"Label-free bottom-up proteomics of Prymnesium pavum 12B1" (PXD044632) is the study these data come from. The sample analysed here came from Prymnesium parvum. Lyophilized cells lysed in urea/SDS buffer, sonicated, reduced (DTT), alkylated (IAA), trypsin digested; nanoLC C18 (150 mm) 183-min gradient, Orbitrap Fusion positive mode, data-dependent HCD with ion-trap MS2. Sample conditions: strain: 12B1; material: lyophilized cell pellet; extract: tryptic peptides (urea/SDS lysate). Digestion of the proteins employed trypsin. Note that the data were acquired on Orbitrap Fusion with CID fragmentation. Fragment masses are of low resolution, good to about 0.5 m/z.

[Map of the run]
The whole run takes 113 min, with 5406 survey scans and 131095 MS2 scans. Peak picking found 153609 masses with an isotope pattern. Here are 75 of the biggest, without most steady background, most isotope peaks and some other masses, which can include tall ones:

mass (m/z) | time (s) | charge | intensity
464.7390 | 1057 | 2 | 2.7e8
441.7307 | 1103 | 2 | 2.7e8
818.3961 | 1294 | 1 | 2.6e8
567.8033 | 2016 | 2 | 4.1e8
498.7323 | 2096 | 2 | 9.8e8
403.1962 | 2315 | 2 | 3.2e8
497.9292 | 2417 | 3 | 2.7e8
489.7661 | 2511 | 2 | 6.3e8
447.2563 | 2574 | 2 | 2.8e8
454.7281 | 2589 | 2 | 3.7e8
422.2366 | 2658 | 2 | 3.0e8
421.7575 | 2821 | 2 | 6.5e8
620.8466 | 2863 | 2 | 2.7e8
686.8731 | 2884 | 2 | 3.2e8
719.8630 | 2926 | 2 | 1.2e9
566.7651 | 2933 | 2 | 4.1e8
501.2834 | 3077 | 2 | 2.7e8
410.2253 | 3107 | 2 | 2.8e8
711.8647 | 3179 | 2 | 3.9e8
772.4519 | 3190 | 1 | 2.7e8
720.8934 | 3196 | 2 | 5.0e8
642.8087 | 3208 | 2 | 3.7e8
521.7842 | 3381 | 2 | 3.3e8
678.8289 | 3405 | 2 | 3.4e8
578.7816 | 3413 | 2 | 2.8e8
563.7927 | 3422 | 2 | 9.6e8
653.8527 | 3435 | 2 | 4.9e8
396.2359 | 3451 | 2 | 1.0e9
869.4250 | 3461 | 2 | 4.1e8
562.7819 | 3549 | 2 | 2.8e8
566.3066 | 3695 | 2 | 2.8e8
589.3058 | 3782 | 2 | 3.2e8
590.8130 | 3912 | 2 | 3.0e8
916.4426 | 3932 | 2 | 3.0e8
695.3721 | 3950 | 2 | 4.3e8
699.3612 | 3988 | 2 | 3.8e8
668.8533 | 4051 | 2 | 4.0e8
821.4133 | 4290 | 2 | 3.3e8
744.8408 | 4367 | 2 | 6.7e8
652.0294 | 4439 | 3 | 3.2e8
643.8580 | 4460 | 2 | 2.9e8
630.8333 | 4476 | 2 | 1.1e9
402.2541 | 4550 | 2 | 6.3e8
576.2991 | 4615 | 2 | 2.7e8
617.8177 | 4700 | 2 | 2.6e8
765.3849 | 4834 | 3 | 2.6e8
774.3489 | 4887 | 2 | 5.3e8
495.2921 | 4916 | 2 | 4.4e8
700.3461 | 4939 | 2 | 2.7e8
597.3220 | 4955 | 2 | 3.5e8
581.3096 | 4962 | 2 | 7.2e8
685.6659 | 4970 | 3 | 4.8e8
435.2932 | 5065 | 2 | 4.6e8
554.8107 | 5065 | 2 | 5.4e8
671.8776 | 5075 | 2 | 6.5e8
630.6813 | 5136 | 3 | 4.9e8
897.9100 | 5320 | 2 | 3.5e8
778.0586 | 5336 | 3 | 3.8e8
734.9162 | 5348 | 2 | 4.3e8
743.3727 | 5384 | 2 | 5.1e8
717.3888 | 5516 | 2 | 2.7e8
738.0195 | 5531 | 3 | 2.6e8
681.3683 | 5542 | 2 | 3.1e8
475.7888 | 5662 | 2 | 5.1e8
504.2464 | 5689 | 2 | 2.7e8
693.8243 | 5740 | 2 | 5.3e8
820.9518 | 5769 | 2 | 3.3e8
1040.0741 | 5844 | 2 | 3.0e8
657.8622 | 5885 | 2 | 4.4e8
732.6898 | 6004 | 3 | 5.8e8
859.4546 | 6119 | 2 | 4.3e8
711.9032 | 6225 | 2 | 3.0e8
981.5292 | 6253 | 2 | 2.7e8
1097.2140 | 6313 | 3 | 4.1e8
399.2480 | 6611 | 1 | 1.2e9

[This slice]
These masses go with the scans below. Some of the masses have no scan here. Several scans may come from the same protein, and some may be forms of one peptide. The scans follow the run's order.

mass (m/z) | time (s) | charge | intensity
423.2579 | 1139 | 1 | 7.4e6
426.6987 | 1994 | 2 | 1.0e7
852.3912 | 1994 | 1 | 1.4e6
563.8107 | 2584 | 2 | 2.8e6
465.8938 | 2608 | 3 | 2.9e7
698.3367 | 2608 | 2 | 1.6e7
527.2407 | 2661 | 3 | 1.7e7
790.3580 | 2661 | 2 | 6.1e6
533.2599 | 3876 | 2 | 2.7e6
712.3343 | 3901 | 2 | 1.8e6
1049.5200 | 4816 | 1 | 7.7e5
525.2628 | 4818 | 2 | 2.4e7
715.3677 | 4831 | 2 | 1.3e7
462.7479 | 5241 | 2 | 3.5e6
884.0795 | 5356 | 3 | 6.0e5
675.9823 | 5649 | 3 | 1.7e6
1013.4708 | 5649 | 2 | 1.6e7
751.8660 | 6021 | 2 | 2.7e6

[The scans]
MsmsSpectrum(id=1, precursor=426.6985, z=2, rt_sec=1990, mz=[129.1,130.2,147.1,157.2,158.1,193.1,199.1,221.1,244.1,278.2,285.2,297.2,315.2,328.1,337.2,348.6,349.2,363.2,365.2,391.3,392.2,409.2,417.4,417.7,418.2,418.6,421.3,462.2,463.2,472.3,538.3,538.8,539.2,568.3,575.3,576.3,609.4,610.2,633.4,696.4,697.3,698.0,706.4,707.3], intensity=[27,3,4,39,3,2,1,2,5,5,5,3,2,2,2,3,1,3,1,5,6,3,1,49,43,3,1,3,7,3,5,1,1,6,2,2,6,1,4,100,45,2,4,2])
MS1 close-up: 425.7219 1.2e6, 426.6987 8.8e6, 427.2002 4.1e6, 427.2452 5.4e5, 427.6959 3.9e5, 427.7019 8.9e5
ID: GVSAEMMK
How sure: 99%
Alternatives: none found
Source protein: Triosephosphate isomerase (AB1Y20_005136, A0AB34J5P9)
Peak labels:
696.4	y6
417.7	p-H2O 2+
697.3	y6 isotope
157.2	b2
129.1	a2 or y1-H2O
609.4	y5
392.2	y3-NH3
538.3	y4
244.1	b3
391.3	y3-H2O
278.2	y2
147.1	y1
706.4	b7
409.2	y3
297.2	b4-H2O
575.3	b6
707.3	b7 isotope
315.2	b4

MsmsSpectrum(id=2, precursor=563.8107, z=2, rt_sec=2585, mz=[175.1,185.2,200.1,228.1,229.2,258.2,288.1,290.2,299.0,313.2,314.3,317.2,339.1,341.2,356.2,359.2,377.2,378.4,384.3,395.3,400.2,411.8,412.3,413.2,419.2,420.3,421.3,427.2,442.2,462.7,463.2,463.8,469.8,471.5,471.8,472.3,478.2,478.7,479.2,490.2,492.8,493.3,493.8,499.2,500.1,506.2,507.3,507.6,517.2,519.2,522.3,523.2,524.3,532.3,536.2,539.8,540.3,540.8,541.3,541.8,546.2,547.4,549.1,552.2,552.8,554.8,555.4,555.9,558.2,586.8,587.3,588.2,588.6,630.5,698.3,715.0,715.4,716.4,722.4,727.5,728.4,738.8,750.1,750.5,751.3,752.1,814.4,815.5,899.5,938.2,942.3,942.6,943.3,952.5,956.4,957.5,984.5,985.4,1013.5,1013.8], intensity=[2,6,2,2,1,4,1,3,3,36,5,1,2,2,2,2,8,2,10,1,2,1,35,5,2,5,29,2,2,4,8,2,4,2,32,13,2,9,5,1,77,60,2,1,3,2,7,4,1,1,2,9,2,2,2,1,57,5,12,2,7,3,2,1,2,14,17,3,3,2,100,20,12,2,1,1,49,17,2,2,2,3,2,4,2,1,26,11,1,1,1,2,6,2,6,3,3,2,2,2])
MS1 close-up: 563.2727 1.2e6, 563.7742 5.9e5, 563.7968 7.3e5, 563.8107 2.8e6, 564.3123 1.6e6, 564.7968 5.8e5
ID: IAQVQPLSDR
How sure: 99%
Alternatives: none found
Source protein: Uncharacterized protein (AB1Y20_002518, A0AB34JBK4)
Peak labels:
587.3	y5
540.3	b5
715.4	y6
313.2	b3
412.3	b4
471.8	y8 2+
814.4	y7
588.2	y5 isotope
716.4	y6 isotope
554.8	p-H2O 2+
815.5	y7 isotope
384.3	a4
523.2	b5-NH3
377.2	y3
507.3	y9 2+
185.2	b2
413.2	b4 isotope
750.5	b7
290.2	y2
942.6	y8
524.3	b5-NH3 isotope
378.4	y3 isotope

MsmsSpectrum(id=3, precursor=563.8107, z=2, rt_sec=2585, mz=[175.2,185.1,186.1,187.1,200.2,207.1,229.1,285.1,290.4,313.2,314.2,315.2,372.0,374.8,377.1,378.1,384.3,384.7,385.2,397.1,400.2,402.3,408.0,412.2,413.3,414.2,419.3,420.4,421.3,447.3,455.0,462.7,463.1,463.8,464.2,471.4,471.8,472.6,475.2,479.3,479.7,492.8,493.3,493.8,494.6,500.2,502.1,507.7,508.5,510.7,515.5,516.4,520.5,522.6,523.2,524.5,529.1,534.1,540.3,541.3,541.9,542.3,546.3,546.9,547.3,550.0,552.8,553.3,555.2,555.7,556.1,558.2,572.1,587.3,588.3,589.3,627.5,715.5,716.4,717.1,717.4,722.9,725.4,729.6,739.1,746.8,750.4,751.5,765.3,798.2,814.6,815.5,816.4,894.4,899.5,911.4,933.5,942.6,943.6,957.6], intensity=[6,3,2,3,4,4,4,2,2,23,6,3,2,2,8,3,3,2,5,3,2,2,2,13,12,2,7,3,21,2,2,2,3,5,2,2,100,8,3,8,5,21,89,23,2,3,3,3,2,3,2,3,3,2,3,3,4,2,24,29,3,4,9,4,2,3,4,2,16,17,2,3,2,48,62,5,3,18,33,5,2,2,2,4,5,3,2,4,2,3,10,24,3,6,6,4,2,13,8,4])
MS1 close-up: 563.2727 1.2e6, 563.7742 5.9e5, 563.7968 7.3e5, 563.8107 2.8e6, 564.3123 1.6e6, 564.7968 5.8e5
Same precursor as scan 2 and at about the same time. Recurring here: scan 2's b5, b7, y3, y5, y6, y7, y8 and y8 2+.
ID: IAQVQPLSDR
How sure: 99%
Alternatives: none found
Source protein: Uncharacterized protein (AB1Y20_002518, A0AB34JBK4)
Peak labels:
471.8	y8 2+
587.3	y5
540.3	b5
313.2	b3
715.5	y6
942.6	y8
412.2	b4
814.6	y7
377.1	y3
943.6	y8 isotope
175.2	y1
384.3	a4
185.1	b2
750.4	b7

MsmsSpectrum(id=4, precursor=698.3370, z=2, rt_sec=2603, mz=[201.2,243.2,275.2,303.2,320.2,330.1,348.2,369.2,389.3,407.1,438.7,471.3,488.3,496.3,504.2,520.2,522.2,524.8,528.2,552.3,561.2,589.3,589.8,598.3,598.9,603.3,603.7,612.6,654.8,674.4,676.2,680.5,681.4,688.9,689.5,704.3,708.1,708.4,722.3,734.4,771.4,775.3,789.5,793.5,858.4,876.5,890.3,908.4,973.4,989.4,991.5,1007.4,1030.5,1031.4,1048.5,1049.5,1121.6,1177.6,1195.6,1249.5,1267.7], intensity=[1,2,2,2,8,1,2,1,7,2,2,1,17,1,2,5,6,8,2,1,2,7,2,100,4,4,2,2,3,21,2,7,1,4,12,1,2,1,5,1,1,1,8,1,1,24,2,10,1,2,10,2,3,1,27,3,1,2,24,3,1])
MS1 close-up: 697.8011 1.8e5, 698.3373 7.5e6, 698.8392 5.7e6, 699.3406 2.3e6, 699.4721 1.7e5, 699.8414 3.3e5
ID: SIFGDSDADVNKK
How sure: 99%
Alternatives: none found
Source protein: Triosephosphate isomerase (AB1Y20_005136, A0AB34J5P9)
Peak labels:
598.3	y11 2+
1048.5	y10
1195.6	y11
876.5	y8
674.4	y6
488.3	y4
689.5	p-H2O 2+
991.5	y9
908.4	b9
789.5	y7
524.8	y10 2+
320.2	a3
389.3	y3
589.3	b6-H2O
722.3	b7
520.2	b5
603.3	y5
1049.5	y10 isotope
654.8	y12 2+
1249.5	b12
1030.5	y10-H2O
1177.6	y11-H2O
275.2	y2
438.7	y8 2+
890.3	b9-H2O
1007.4	b10

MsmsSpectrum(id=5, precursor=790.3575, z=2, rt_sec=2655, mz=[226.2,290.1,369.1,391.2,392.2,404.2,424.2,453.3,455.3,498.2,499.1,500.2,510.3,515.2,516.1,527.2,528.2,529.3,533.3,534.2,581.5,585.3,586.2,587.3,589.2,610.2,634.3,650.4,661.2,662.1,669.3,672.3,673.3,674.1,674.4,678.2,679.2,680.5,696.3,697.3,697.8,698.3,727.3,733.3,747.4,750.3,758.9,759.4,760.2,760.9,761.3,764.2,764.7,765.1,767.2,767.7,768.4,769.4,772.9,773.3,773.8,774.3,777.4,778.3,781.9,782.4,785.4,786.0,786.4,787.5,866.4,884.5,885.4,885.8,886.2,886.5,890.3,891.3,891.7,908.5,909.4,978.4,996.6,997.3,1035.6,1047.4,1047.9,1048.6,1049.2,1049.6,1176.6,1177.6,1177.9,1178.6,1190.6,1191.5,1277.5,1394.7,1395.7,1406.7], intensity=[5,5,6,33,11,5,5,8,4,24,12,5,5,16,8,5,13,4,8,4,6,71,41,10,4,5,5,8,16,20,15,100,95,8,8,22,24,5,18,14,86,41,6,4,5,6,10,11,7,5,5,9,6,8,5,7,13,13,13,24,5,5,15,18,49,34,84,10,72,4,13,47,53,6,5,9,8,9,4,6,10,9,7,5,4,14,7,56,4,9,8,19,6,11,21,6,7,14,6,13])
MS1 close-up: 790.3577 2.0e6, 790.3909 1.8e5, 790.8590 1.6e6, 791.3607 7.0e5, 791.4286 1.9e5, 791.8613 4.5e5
ID: SVGC[Carbamidomethyl]EYVLSGHSER
How sure: 99%
Alternatives: none found
Source protein: Triosephosphate isomerase (AB1Y20_005136, A0AB34J5P9)
Peak labels:
672.3	y6
697.8	y12 2+
785.4	y7
585.3	y5
884.5	y8
391.2	y3
679.2	b6-NH3
678.2	b6-H2O
696.3	b6
515.2	b5-H2O
669.3	y11 2+
777.4	b7-H2O
1047.4	y9
768.4	y7-NH3
528.2	y4
392.2	y3 isotope
890.3	b8-H2O
1176.6	y10
533.3	b5
908.5	b8
510.3	y4-H2O
404.2	b4
226.2	b3-H2O
529.3	y4 isotope

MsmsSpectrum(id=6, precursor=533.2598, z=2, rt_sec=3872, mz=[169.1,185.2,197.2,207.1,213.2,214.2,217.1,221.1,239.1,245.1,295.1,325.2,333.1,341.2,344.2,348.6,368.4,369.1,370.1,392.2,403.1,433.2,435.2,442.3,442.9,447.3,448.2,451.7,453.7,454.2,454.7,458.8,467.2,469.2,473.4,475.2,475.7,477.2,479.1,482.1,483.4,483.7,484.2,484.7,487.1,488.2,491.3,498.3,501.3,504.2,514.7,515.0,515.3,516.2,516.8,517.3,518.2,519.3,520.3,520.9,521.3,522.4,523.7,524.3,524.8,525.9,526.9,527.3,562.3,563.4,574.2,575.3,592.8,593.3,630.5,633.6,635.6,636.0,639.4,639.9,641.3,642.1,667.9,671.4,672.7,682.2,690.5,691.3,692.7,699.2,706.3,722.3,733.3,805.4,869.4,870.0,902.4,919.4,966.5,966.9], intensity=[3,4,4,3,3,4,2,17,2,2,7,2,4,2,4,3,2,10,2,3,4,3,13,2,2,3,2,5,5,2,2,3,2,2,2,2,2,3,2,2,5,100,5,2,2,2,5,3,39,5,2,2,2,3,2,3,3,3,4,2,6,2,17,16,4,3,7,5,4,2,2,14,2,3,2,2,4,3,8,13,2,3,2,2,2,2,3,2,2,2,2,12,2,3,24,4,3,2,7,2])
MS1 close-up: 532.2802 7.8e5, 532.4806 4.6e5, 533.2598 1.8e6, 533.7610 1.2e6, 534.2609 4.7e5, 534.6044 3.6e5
ID: VPFM[Oxidation]AGNWK
How sure: 99%
Alternatives: none found
Source protein: Triosephosphate isomerase (AB1Y20_005136, A0AB34J5P9)
Peak labels:
483.7	y8 2+
869.4	y7
524.3	p-H2O 2+
575.3	y5
435.2	y7 2+
722.3	y6
491.3	b4
504.2	y4
197.2	b2
333.1	y2
562.3	b5
344.2	b3
902.4	b8-NH3
447.3	y3
169.1	a2
919.4	b8
563.4	b5 isotope

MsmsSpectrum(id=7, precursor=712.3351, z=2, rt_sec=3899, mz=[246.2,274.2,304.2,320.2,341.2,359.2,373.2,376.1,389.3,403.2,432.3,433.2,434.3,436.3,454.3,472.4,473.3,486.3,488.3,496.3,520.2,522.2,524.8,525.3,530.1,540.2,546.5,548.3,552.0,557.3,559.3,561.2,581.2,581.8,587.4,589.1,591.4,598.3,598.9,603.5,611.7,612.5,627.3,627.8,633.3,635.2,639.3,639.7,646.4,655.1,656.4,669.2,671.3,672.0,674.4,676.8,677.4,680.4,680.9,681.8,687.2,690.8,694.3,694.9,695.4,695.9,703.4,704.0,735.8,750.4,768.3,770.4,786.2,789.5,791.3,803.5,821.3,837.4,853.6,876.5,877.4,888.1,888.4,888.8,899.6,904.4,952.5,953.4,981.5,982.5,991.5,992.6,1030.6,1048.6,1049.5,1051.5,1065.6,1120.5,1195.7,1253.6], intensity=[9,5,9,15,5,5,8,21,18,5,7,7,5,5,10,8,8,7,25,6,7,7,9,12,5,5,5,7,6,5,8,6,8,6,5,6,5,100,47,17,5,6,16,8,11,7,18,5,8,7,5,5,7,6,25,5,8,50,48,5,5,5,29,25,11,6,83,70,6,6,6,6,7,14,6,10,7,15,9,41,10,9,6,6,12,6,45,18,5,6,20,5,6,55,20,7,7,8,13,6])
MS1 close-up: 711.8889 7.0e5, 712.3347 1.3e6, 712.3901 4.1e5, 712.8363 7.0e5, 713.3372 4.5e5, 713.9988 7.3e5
Against scan 4, this peptide measures about 28.00 Da heavier. Shared peaks include that scan's y6, y7, y8, y9, y10, y10 2+, y11 and y11 2+. Shifted by that mass: that scan's b5 to 548.3, b7 to 750.4.
ID: [Formyl]-SIFGDSDADVNKK
How sure: 85%
Alternatives: anything else, probability 15%
Source protein: Triosephosphate isomerase (AB1Y20_005136, A0AB34J5P9)
Peak labels:
598.3	y11 2+
703.4	p-H2O 2+
1048.6	y10
876.5	y8
488.3	y4
674.4	y6
376.1	b3
1049.5	y10 isotope
991.5	y9
389.3	y3
639.3	b12 2+
603.5	y5
789.5	y7
1195.7	y11
803.5	b8-H2O
877.4	y8 isotope
524.8	y10 2+
548.3	b5
520.2	a5
496.3	y9 2+
750.4	b7
1030.6	y10-H2O
992.6	y9 isotope
656.4	y6-H2O

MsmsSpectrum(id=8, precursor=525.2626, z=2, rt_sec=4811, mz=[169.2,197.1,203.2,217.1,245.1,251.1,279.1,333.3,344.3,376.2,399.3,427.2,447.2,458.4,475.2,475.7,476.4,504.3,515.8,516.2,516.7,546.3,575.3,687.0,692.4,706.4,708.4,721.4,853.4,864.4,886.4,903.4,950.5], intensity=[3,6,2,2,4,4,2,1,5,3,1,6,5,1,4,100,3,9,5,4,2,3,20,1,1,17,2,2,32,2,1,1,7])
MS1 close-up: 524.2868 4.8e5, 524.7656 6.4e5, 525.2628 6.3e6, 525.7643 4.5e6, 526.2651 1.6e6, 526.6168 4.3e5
Compared with scan 6, the neutral mass is about 15.99 Da lighter. Shared peaks include scan 6's b2, b3, y2, y3, y4 and y5. Shifted by that mass: scan 6's b4 to 475.2, b5 to 546.3, b8 to 903.4, y6 to 706.4, y7 to 853.4.
ID: VPFMAGNWK
How sure: 99%
Alternatives: none found
Source protein: Triosephosphate isomerase (AB1Y20_005136, A0AB34J5P9)
Peak labels:
475.7	y8 2+
853.4	y7
575.3	y5
706.4	y6
504.3	y4
950.5	y8
427.2	y7 2+
197.1	b2
447.2	y3
344.3	b3
475.2	b4
516.2	p-H2O 2+
546.3	b5
169.2	a2
333.3	y2
903.4	b8
886.4	b8-NH3

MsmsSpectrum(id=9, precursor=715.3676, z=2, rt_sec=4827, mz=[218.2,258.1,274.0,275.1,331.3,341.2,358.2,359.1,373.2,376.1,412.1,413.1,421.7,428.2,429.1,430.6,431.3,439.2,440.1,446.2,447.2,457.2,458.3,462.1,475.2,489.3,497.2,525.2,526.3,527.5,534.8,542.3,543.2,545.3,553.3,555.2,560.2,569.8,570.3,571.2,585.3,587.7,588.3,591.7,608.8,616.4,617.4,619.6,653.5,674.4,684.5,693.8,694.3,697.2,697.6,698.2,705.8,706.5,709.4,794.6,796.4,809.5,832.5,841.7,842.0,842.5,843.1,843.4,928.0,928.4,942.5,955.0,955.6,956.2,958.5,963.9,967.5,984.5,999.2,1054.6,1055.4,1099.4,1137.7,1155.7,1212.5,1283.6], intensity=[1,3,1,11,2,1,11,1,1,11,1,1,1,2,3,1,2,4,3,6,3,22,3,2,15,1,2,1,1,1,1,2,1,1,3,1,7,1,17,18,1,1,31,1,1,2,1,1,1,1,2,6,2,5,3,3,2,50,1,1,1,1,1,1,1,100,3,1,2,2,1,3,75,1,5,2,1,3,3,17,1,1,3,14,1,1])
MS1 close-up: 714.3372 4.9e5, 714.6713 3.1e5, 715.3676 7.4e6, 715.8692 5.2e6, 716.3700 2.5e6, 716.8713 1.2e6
ID: C[Carbamidomethyl]NTVLPEAVDLAK
How sure: 99%
Alternatives: none found
Source protein: Triosephosphate isomerase (AB1Y20_005136, A0AB34J5P9)
Peak labels:
842.5	y8
955.6	y9
706.5	p-H2O 2+
588.3	b5
457.2	b4-H2O
571.2	b5-NH3
1054.6	y10
570.3	b5-H2O
475.2	b4
1155.7	y11
376.1	b3
275.1	b2
358.2	b3-H2O
560.2	a5
446.2	y4
258.1	b2-NH3
984.5	b9
1137.7	y11-H2O
428.2	y4-H2O
616.4	y6
617.4	y6 isotope

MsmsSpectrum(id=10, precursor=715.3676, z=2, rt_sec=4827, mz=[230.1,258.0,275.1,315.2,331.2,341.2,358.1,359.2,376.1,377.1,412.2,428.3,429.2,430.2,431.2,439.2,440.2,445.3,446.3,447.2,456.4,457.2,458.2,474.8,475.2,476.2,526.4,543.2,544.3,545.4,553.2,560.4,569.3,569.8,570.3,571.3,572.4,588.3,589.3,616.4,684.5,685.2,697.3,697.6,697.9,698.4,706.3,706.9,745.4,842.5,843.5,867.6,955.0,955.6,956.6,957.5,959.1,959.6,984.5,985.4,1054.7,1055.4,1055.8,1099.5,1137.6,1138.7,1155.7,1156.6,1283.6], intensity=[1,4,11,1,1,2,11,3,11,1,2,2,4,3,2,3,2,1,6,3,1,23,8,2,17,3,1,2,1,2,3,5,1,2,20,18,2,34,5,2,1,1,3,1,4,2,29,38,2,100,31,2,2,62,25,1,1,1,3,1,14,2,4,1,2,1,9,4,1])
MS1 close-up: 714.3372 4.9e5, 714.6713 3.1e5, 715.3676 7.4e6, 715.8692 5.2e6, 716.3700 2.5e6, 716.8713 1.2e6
The same precursor as scan 9 and at about the same time. The peaks in common include scan 9's b5, b9, y4, y6, y8, y9, y10 and y11.
ID: C[Carbamidomethyl]NTVLPEAVDLAK
How sure: 99%
Alternatives: none found
Source protein: Triosephosphate isomerase (AB1Y20_005136, A0AB34J5P9)
Peak labels:
842.5	y8
955.6	y9
588.3	b5
843.5	y8 isotope
706.3	p-H2O 2+
956.6	y9 isotope
457.2	b4-H2O
570.3	b5-H2O
475.2	b4
1054.7	y10
358.1	b3-H2O
376.1	b3
275.1	b2
1155.7	y11
446.3	y4
589.3	b5 isotope
560.4	a5
258.0	b2-NH3
1156.6	y11 isotope
429.2	y4-NH3
476.2	b4 isotope
984.5	b9
616.4	y6
545.4	y5
377.1	b3 isotope
985.4	b9 isotope

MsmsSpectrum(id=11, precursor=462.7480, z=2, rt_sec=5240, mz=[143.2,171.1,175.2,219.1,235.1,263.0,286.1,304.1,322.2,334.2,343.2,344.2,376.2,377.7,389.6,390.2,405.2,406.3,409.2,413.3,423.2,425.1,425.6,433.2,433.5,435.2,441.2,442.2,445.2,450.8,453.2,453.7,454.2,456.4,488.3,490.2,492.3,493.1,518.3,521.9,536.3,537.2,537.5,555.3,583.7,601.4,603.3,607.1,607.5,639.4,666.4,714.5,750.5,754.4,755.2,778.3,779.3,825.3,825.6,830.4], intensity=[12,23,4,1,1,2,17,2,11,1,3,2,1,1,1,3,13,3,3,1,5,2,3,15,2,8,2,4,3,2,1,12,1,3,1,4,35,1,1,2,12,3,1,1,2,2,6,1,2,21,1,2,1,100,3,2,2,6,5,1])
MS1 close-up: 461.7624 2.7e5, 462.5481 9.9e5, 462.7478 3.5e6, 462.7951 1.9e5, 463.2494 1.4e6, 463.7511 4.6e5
ID: VADFGLFR
How sure: 99%
Alternatives: none found
Source protein: Protein kinase domain-containing protein (AB1Y20_014794, A0AB34ICG2)
Peak labels:
754.4	y6
492.3	y4
171.1	b2
639.4	y5
286.1	b3
433.2	b4
405.2	a4
453.7	p-H2O 2+
143.2	a2
322.2	y2
435.2	y3
825.3	y7
603.3	b6
490.2	b5
175.2	y1
304.1	y2-H2O
493.1	y4 isotope

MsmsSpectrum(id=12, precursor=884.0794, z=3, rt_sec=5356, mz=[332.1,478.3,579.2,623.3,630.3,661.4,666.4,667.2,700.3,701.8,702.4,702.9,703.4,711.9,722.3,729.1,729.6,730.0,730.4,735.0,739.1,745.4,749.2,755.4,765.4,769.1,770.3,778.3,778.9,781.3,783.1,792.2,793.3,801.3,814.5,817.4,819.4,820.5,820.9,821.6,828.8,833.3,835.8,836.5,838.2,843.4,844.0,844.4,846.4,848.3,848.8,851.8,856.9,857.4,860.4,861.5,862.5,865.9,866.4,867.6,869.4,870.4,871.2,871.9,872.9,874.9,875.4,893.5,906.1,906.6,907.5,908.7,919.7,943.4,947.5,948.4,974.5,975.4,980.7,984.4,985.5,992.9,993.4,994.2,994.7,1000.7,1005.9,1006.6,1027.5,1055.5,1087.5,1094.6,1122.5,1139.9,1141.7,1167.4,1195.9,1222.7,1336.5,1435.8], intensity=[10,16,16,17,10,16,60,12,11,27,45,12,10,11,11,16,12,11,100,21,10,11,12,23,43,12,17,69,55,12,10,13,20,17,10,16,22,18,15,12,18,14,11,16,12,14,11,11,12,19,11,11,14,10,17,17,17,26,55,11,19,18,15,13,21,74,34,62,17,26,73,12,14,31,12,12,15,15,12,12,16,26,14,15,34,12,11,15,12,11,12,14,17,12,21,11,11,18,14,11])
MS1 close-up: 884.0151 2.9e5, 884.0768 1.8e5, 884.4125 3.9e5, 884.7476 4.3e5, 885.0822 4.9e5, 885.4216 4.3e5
ID: VALGGQDC[Carbamidomethyl]HWEAGGAFTGAVSTAM[Oxidation]LK
How sure: 99%
Alternatives: none found
Source protein: Triosephosphate isomerase (AB1Y20_005136, A0AB34J5P9)
Peak labels:
893.5	y9
666.4	y6
765.4	y7
994.7	y10
943.4	b19 2+
1141.7	y11
828.8	b16 2+
1122.5	b23 2+
801.3	b8
579.2	y5
478.3	y4
836.5	y8
856.9	y17 2+
667.2	y6 isotope

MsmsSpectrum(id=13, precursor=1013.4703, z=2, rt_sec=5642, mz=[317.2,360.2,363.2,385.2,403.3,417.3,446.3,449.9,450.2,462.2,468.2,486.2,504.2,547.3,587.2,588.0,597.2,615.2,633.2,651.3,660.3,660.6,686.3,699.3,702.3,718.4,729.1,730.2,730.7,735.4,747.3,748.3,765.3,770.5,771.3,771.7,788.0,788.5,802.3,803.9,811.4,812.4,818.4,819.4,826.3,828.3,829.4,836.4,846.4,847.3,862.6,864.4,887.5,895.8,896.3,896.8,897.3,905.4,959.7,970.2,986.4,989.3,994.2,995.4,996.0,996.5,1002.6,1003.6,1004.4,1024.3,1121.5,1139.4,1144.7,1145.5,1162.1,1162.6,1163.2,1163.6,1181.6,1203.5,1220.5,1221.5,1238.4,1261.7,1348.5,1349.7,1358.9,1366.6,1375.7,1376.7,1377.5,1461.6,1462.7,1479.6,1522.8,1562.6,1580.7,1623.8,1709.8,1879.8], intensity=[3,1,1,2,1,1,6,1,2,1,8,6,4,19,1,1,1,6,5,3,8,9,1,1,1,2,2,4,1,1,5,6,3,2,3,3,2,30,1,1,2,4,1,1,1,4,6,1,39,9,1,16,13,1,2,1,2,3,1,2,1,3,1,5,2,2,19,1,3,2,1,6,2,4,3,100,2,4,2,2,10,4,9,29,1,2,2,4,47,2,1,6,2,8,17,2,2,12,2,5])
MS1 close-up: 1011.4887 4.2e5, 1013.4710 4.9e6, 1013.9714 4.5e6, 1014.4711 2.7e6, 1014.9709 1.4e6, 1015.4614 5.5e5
ID: ESGETFNVC[Carbamidomethyl]DVQLTEGLK
How sure: 99%
Alternatives: none found
Source protein: Triosephosphate isomerase (AB1Y20_005136, A0AB34J5P9)
Peak labels:
1162.6	y10
1375.7	y12
846.4	b8-H2O
788.5	y7
1261.7	y11
1002.6	y9
547.3	y5
1522.8	y13
864.4	b8
887.5	y8
1623.8	y14
1220.5	b11-H2O
1238.4	b11
660.3	y6
1479.6	b13
1461.6	b13-H2O
446.3	y4
486.2	b5-H2O
1139.4	b10
748.3	b7-NH3
747.3	b7-H2O
633.2	b6-H2O
1366.6	b12
504.2	b5
812.4	y14 2+
1145.5	y10-NH3
905.4	y16 2+
651.3	b6
765.3	b7
317.2	y3
1562.6	b14-H2O
1709.8	b15
1376.7	y12 isotope
1580.7	b14
1462.7	b13-H2O isotope
1003.6	y9 isotope

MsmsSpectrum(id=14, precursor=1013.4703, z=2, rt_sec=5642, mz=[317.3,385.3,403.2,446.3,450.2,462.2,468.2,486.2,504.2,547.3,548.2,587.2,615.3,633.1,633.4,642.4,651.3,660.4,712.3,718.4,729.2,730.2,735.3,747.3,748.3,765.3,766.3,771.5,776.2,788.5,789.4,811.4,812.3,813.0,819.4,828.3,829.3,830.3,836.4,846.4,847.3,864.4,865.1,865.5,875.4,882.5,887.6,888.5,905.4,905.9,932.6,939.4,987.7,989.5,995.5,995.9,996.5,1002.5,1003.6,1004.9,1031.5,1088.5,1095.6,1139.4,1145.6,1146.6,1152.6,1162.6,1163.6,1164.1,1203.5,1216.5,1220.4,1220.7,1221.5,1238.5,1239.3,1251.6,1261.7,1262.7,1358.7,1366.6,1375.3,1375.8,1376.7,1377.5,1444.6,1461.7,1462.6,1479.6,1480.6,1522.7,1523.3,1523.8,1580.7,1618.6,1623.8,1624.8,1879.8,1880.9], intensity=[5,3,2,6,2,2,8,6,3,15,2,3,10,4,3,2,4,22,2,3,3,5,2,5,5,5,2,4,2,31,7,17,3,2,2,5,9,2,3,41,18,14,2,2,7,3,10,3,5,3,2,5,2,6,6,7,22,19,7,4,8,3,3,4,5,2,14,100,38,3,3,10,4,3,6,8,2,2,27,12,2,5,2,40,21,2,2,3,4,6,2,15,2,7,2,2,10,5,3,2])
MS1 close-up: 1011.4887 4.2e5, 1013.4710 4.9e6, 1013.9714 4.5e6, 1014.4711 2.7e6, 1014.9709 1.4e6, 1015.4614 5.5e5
Same precursor as scan 13 and at about the same time. The peaks in common include that scan's y7, y8, y9, y10, y11, y12, y13 and y14.
ID: ESGETFNVC[Carbamidomethyl]DVQLTEGLK
How sure: 99%
Alternatives: none found
Source protein: Triosephosphate isomerase (AB1Y20_005136, A0AB34J5P9)
Peak labels:
1162.6	y10
846.4	b8-H2O
1375.8	y12
1163.6	y10 isotope
788.5	y7
1261.7	y11
660.4	y6
1376.7	y12 isotope
1002.5	y9
1522.7	y13
547.3	y5
864.4	b8
1262.7	y11 isotope
887.6	y8
1623.8	y14
1238.5	b11
789.4	y7 isotope
1003.6	y9 isotope
486.2	b5-H2O
1479.6	b13
446.3	y4
1221.5	b11-NH3
1145.6	y10-NH3
1366.6	b12
1624.8	y14 isotope
747.3	b7-H2O
317.3	y3
765.3	b7
651.3	b6
1462.6	b13-NH3
1139.4	b10
771.5	y7-NH3
1461.7	b13-H2O
888.5	y8 isotope
1879.8	b17
836.4	a8
504.2	b5
385.3	b4-H2O
1239.3	b11 isotope
1480.6	b13 isotope
1358.7	y12-NH3
1580.7	b14
1146.6	y10-NH3 isotope
403.2	b4
642.4	y6-H2O
548.2	y5 isotope
1880.9	b17 isotope
766.3	b7 isotope

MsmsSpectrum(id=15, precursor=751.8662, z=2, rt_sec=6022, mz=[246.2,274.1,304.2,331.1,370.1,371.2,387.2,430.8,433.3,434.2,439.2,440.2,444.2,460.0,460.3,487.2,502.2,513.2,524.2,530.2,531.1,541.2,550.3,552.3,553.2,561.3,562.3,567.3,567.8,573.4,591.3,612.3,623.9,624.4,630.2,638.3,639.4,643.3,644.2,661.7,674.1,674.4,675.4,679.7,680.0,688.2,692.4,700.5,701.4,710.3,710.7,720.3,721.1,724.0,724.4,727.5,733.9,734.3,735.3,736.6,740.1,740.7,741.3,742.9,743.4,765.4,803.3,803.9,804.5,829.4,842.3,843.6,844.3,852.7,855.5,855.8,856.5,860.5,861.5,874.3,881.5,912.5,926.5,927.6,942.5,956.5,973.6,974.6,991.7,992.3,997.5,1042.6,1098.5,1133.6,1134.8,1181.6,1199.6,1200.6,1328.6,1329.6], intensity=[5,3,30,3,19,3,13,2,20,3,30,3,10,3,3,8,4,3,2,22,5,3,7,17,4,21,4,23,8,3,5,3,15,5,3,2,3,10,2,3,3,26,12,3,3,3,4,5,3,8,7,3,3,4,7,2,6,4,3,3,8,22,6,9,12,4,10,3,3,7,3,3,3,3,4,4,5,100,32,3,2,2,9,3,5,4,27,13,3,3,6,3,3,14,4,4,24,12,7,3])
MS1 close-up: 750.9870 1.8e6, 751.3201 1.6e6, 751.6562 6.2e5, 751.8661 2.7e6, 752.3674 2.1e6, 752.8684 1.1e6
ID: C[Pyro-carbamidomethyl]ILC[Carbamidomethyl]IGELKEER
How sure: 90%
Alternatives: none found
Source protein: Triosephosphate isomerase (AB1Y20_005136, A0AB34J5P9)
Peak labels:
860.5	y7
861.5	y7 isotope
304.2	y2
973.6	y8
674.4	y5
1199.6	b10
567.3	y9 2+
530.2	b4
561.3	y4
433.3	y3
370.1	b3
623.9	y10 2+
1133.6	y9
974.6	y8 isotope
1200.6	b10 isotope
675.4	y5 isotope
803.3	y6
643.3	b5
742.9	p-H2O 2+
487.2	y8 2+
1328.6	b11
829.4	b7
700.5	b6
531.1	b4 isotope
942.5	b8
502.2	a4
1181.6	b10-H2O
562.3	y4 isotope
956.5	y8-NH3
1134.8	y9 isotope
434.2	y3 isotope
1329.6	b11 isotope
1042.6	a9
701.4	b6 isotope
371.2	b3 isotope
644.2	b5 isotope

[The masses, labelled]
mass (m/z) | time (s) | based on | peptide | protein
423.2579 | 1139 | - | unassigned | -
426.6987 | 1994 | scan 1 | GVSAEMMK | Triosephosphate isomerase (A0AB34J5P9)
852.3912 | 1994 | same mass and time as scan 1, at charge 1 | GVSAEMMK | Triosephosphate isomerase (A0AB34J5P9)
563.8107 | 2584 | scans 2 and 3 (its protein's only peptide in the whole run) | IAQVQPLSDR | Uncharacterized protein (A0AB34JBK4) (rests on one peptide)
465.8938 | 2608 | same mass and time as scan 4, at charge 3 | SIFGDSDADVNKK | Triosephosphate isomerase (A0AB34J5P9)
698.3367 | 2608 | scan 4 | SIFGDSDADVNKK | Triosephosphate isomerase (A0AB34J5P9)
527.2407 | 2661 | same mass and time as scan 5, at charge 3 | SVGC[Carbamidomethyl]EYVLSGHSER | Triosephosphate isomerase (A0AB34J5P9)
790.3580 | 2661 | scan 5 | SVGC[Carbamidomethyl]EYVLSGHSER | Triosephosphate isomerase (A0AB34J5P9)
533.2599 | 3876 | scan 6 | VPFM[Oxidation]AGNWK | Triosephosphate isomerase (A0AB34J5P9)
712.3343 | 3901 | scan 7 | [Formyl]-SIFGDSDADVNKK | Triosephosphate isomerase (A0AB34J5P9)
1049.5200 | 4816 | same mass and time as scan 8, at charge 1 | VPFMAGNWK | Triosephosphate isomerase (A0AB34J5P9)
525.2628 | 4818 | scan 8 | VPFMAGNWK | Triosephosphate isomerase (A0AB34J5P9)
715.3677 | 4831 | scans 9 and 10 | C[Carbamidomethyl]NTVLPEAVDLAK | Triosephosphate isomerase (A0AB34J5P9)
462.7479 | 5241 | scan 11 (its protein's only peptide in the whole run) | VADFGLFR | Protein kinase domain-containing protein (A0AB34ICG2) (rests on one peptide)
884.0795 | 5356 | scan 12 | VALGGQDC[Carbamidomethyl]HWEAGGAFTGAVSTAM[Oxidation]LK | Triosephosphate isomerase (A0AB34J5P9)
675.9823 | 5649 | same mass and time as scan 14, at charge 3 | ESGETFNVC[Carbamidomethyl]DVQLTEGLK | Triosephosphate isomerase (A0AB34J5P9)
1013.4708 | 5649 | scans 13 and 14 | ESGETFNVC[Carbamidomethyl]DVQLTEGLK | Triosephosphate isomerase (A0AB34J5P9)
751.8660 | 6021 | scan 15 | C[Pyro-carbamidomethyl]ILC[Carbamidomethyl]IGELKEER | Triosephosphate isomerase (A0AB34J5P9)

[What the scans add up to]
- Scans 1, 4, 5, 6, 7, 8, 9, 10, 12, 13, 14 and 15: 8 peptides of Triosephosphate isomerase (AB1Y20_005136, A0AB34J5P9). These scans cover residues 34-55, 90-129, 131-143 and 154-191 of its 283 residues.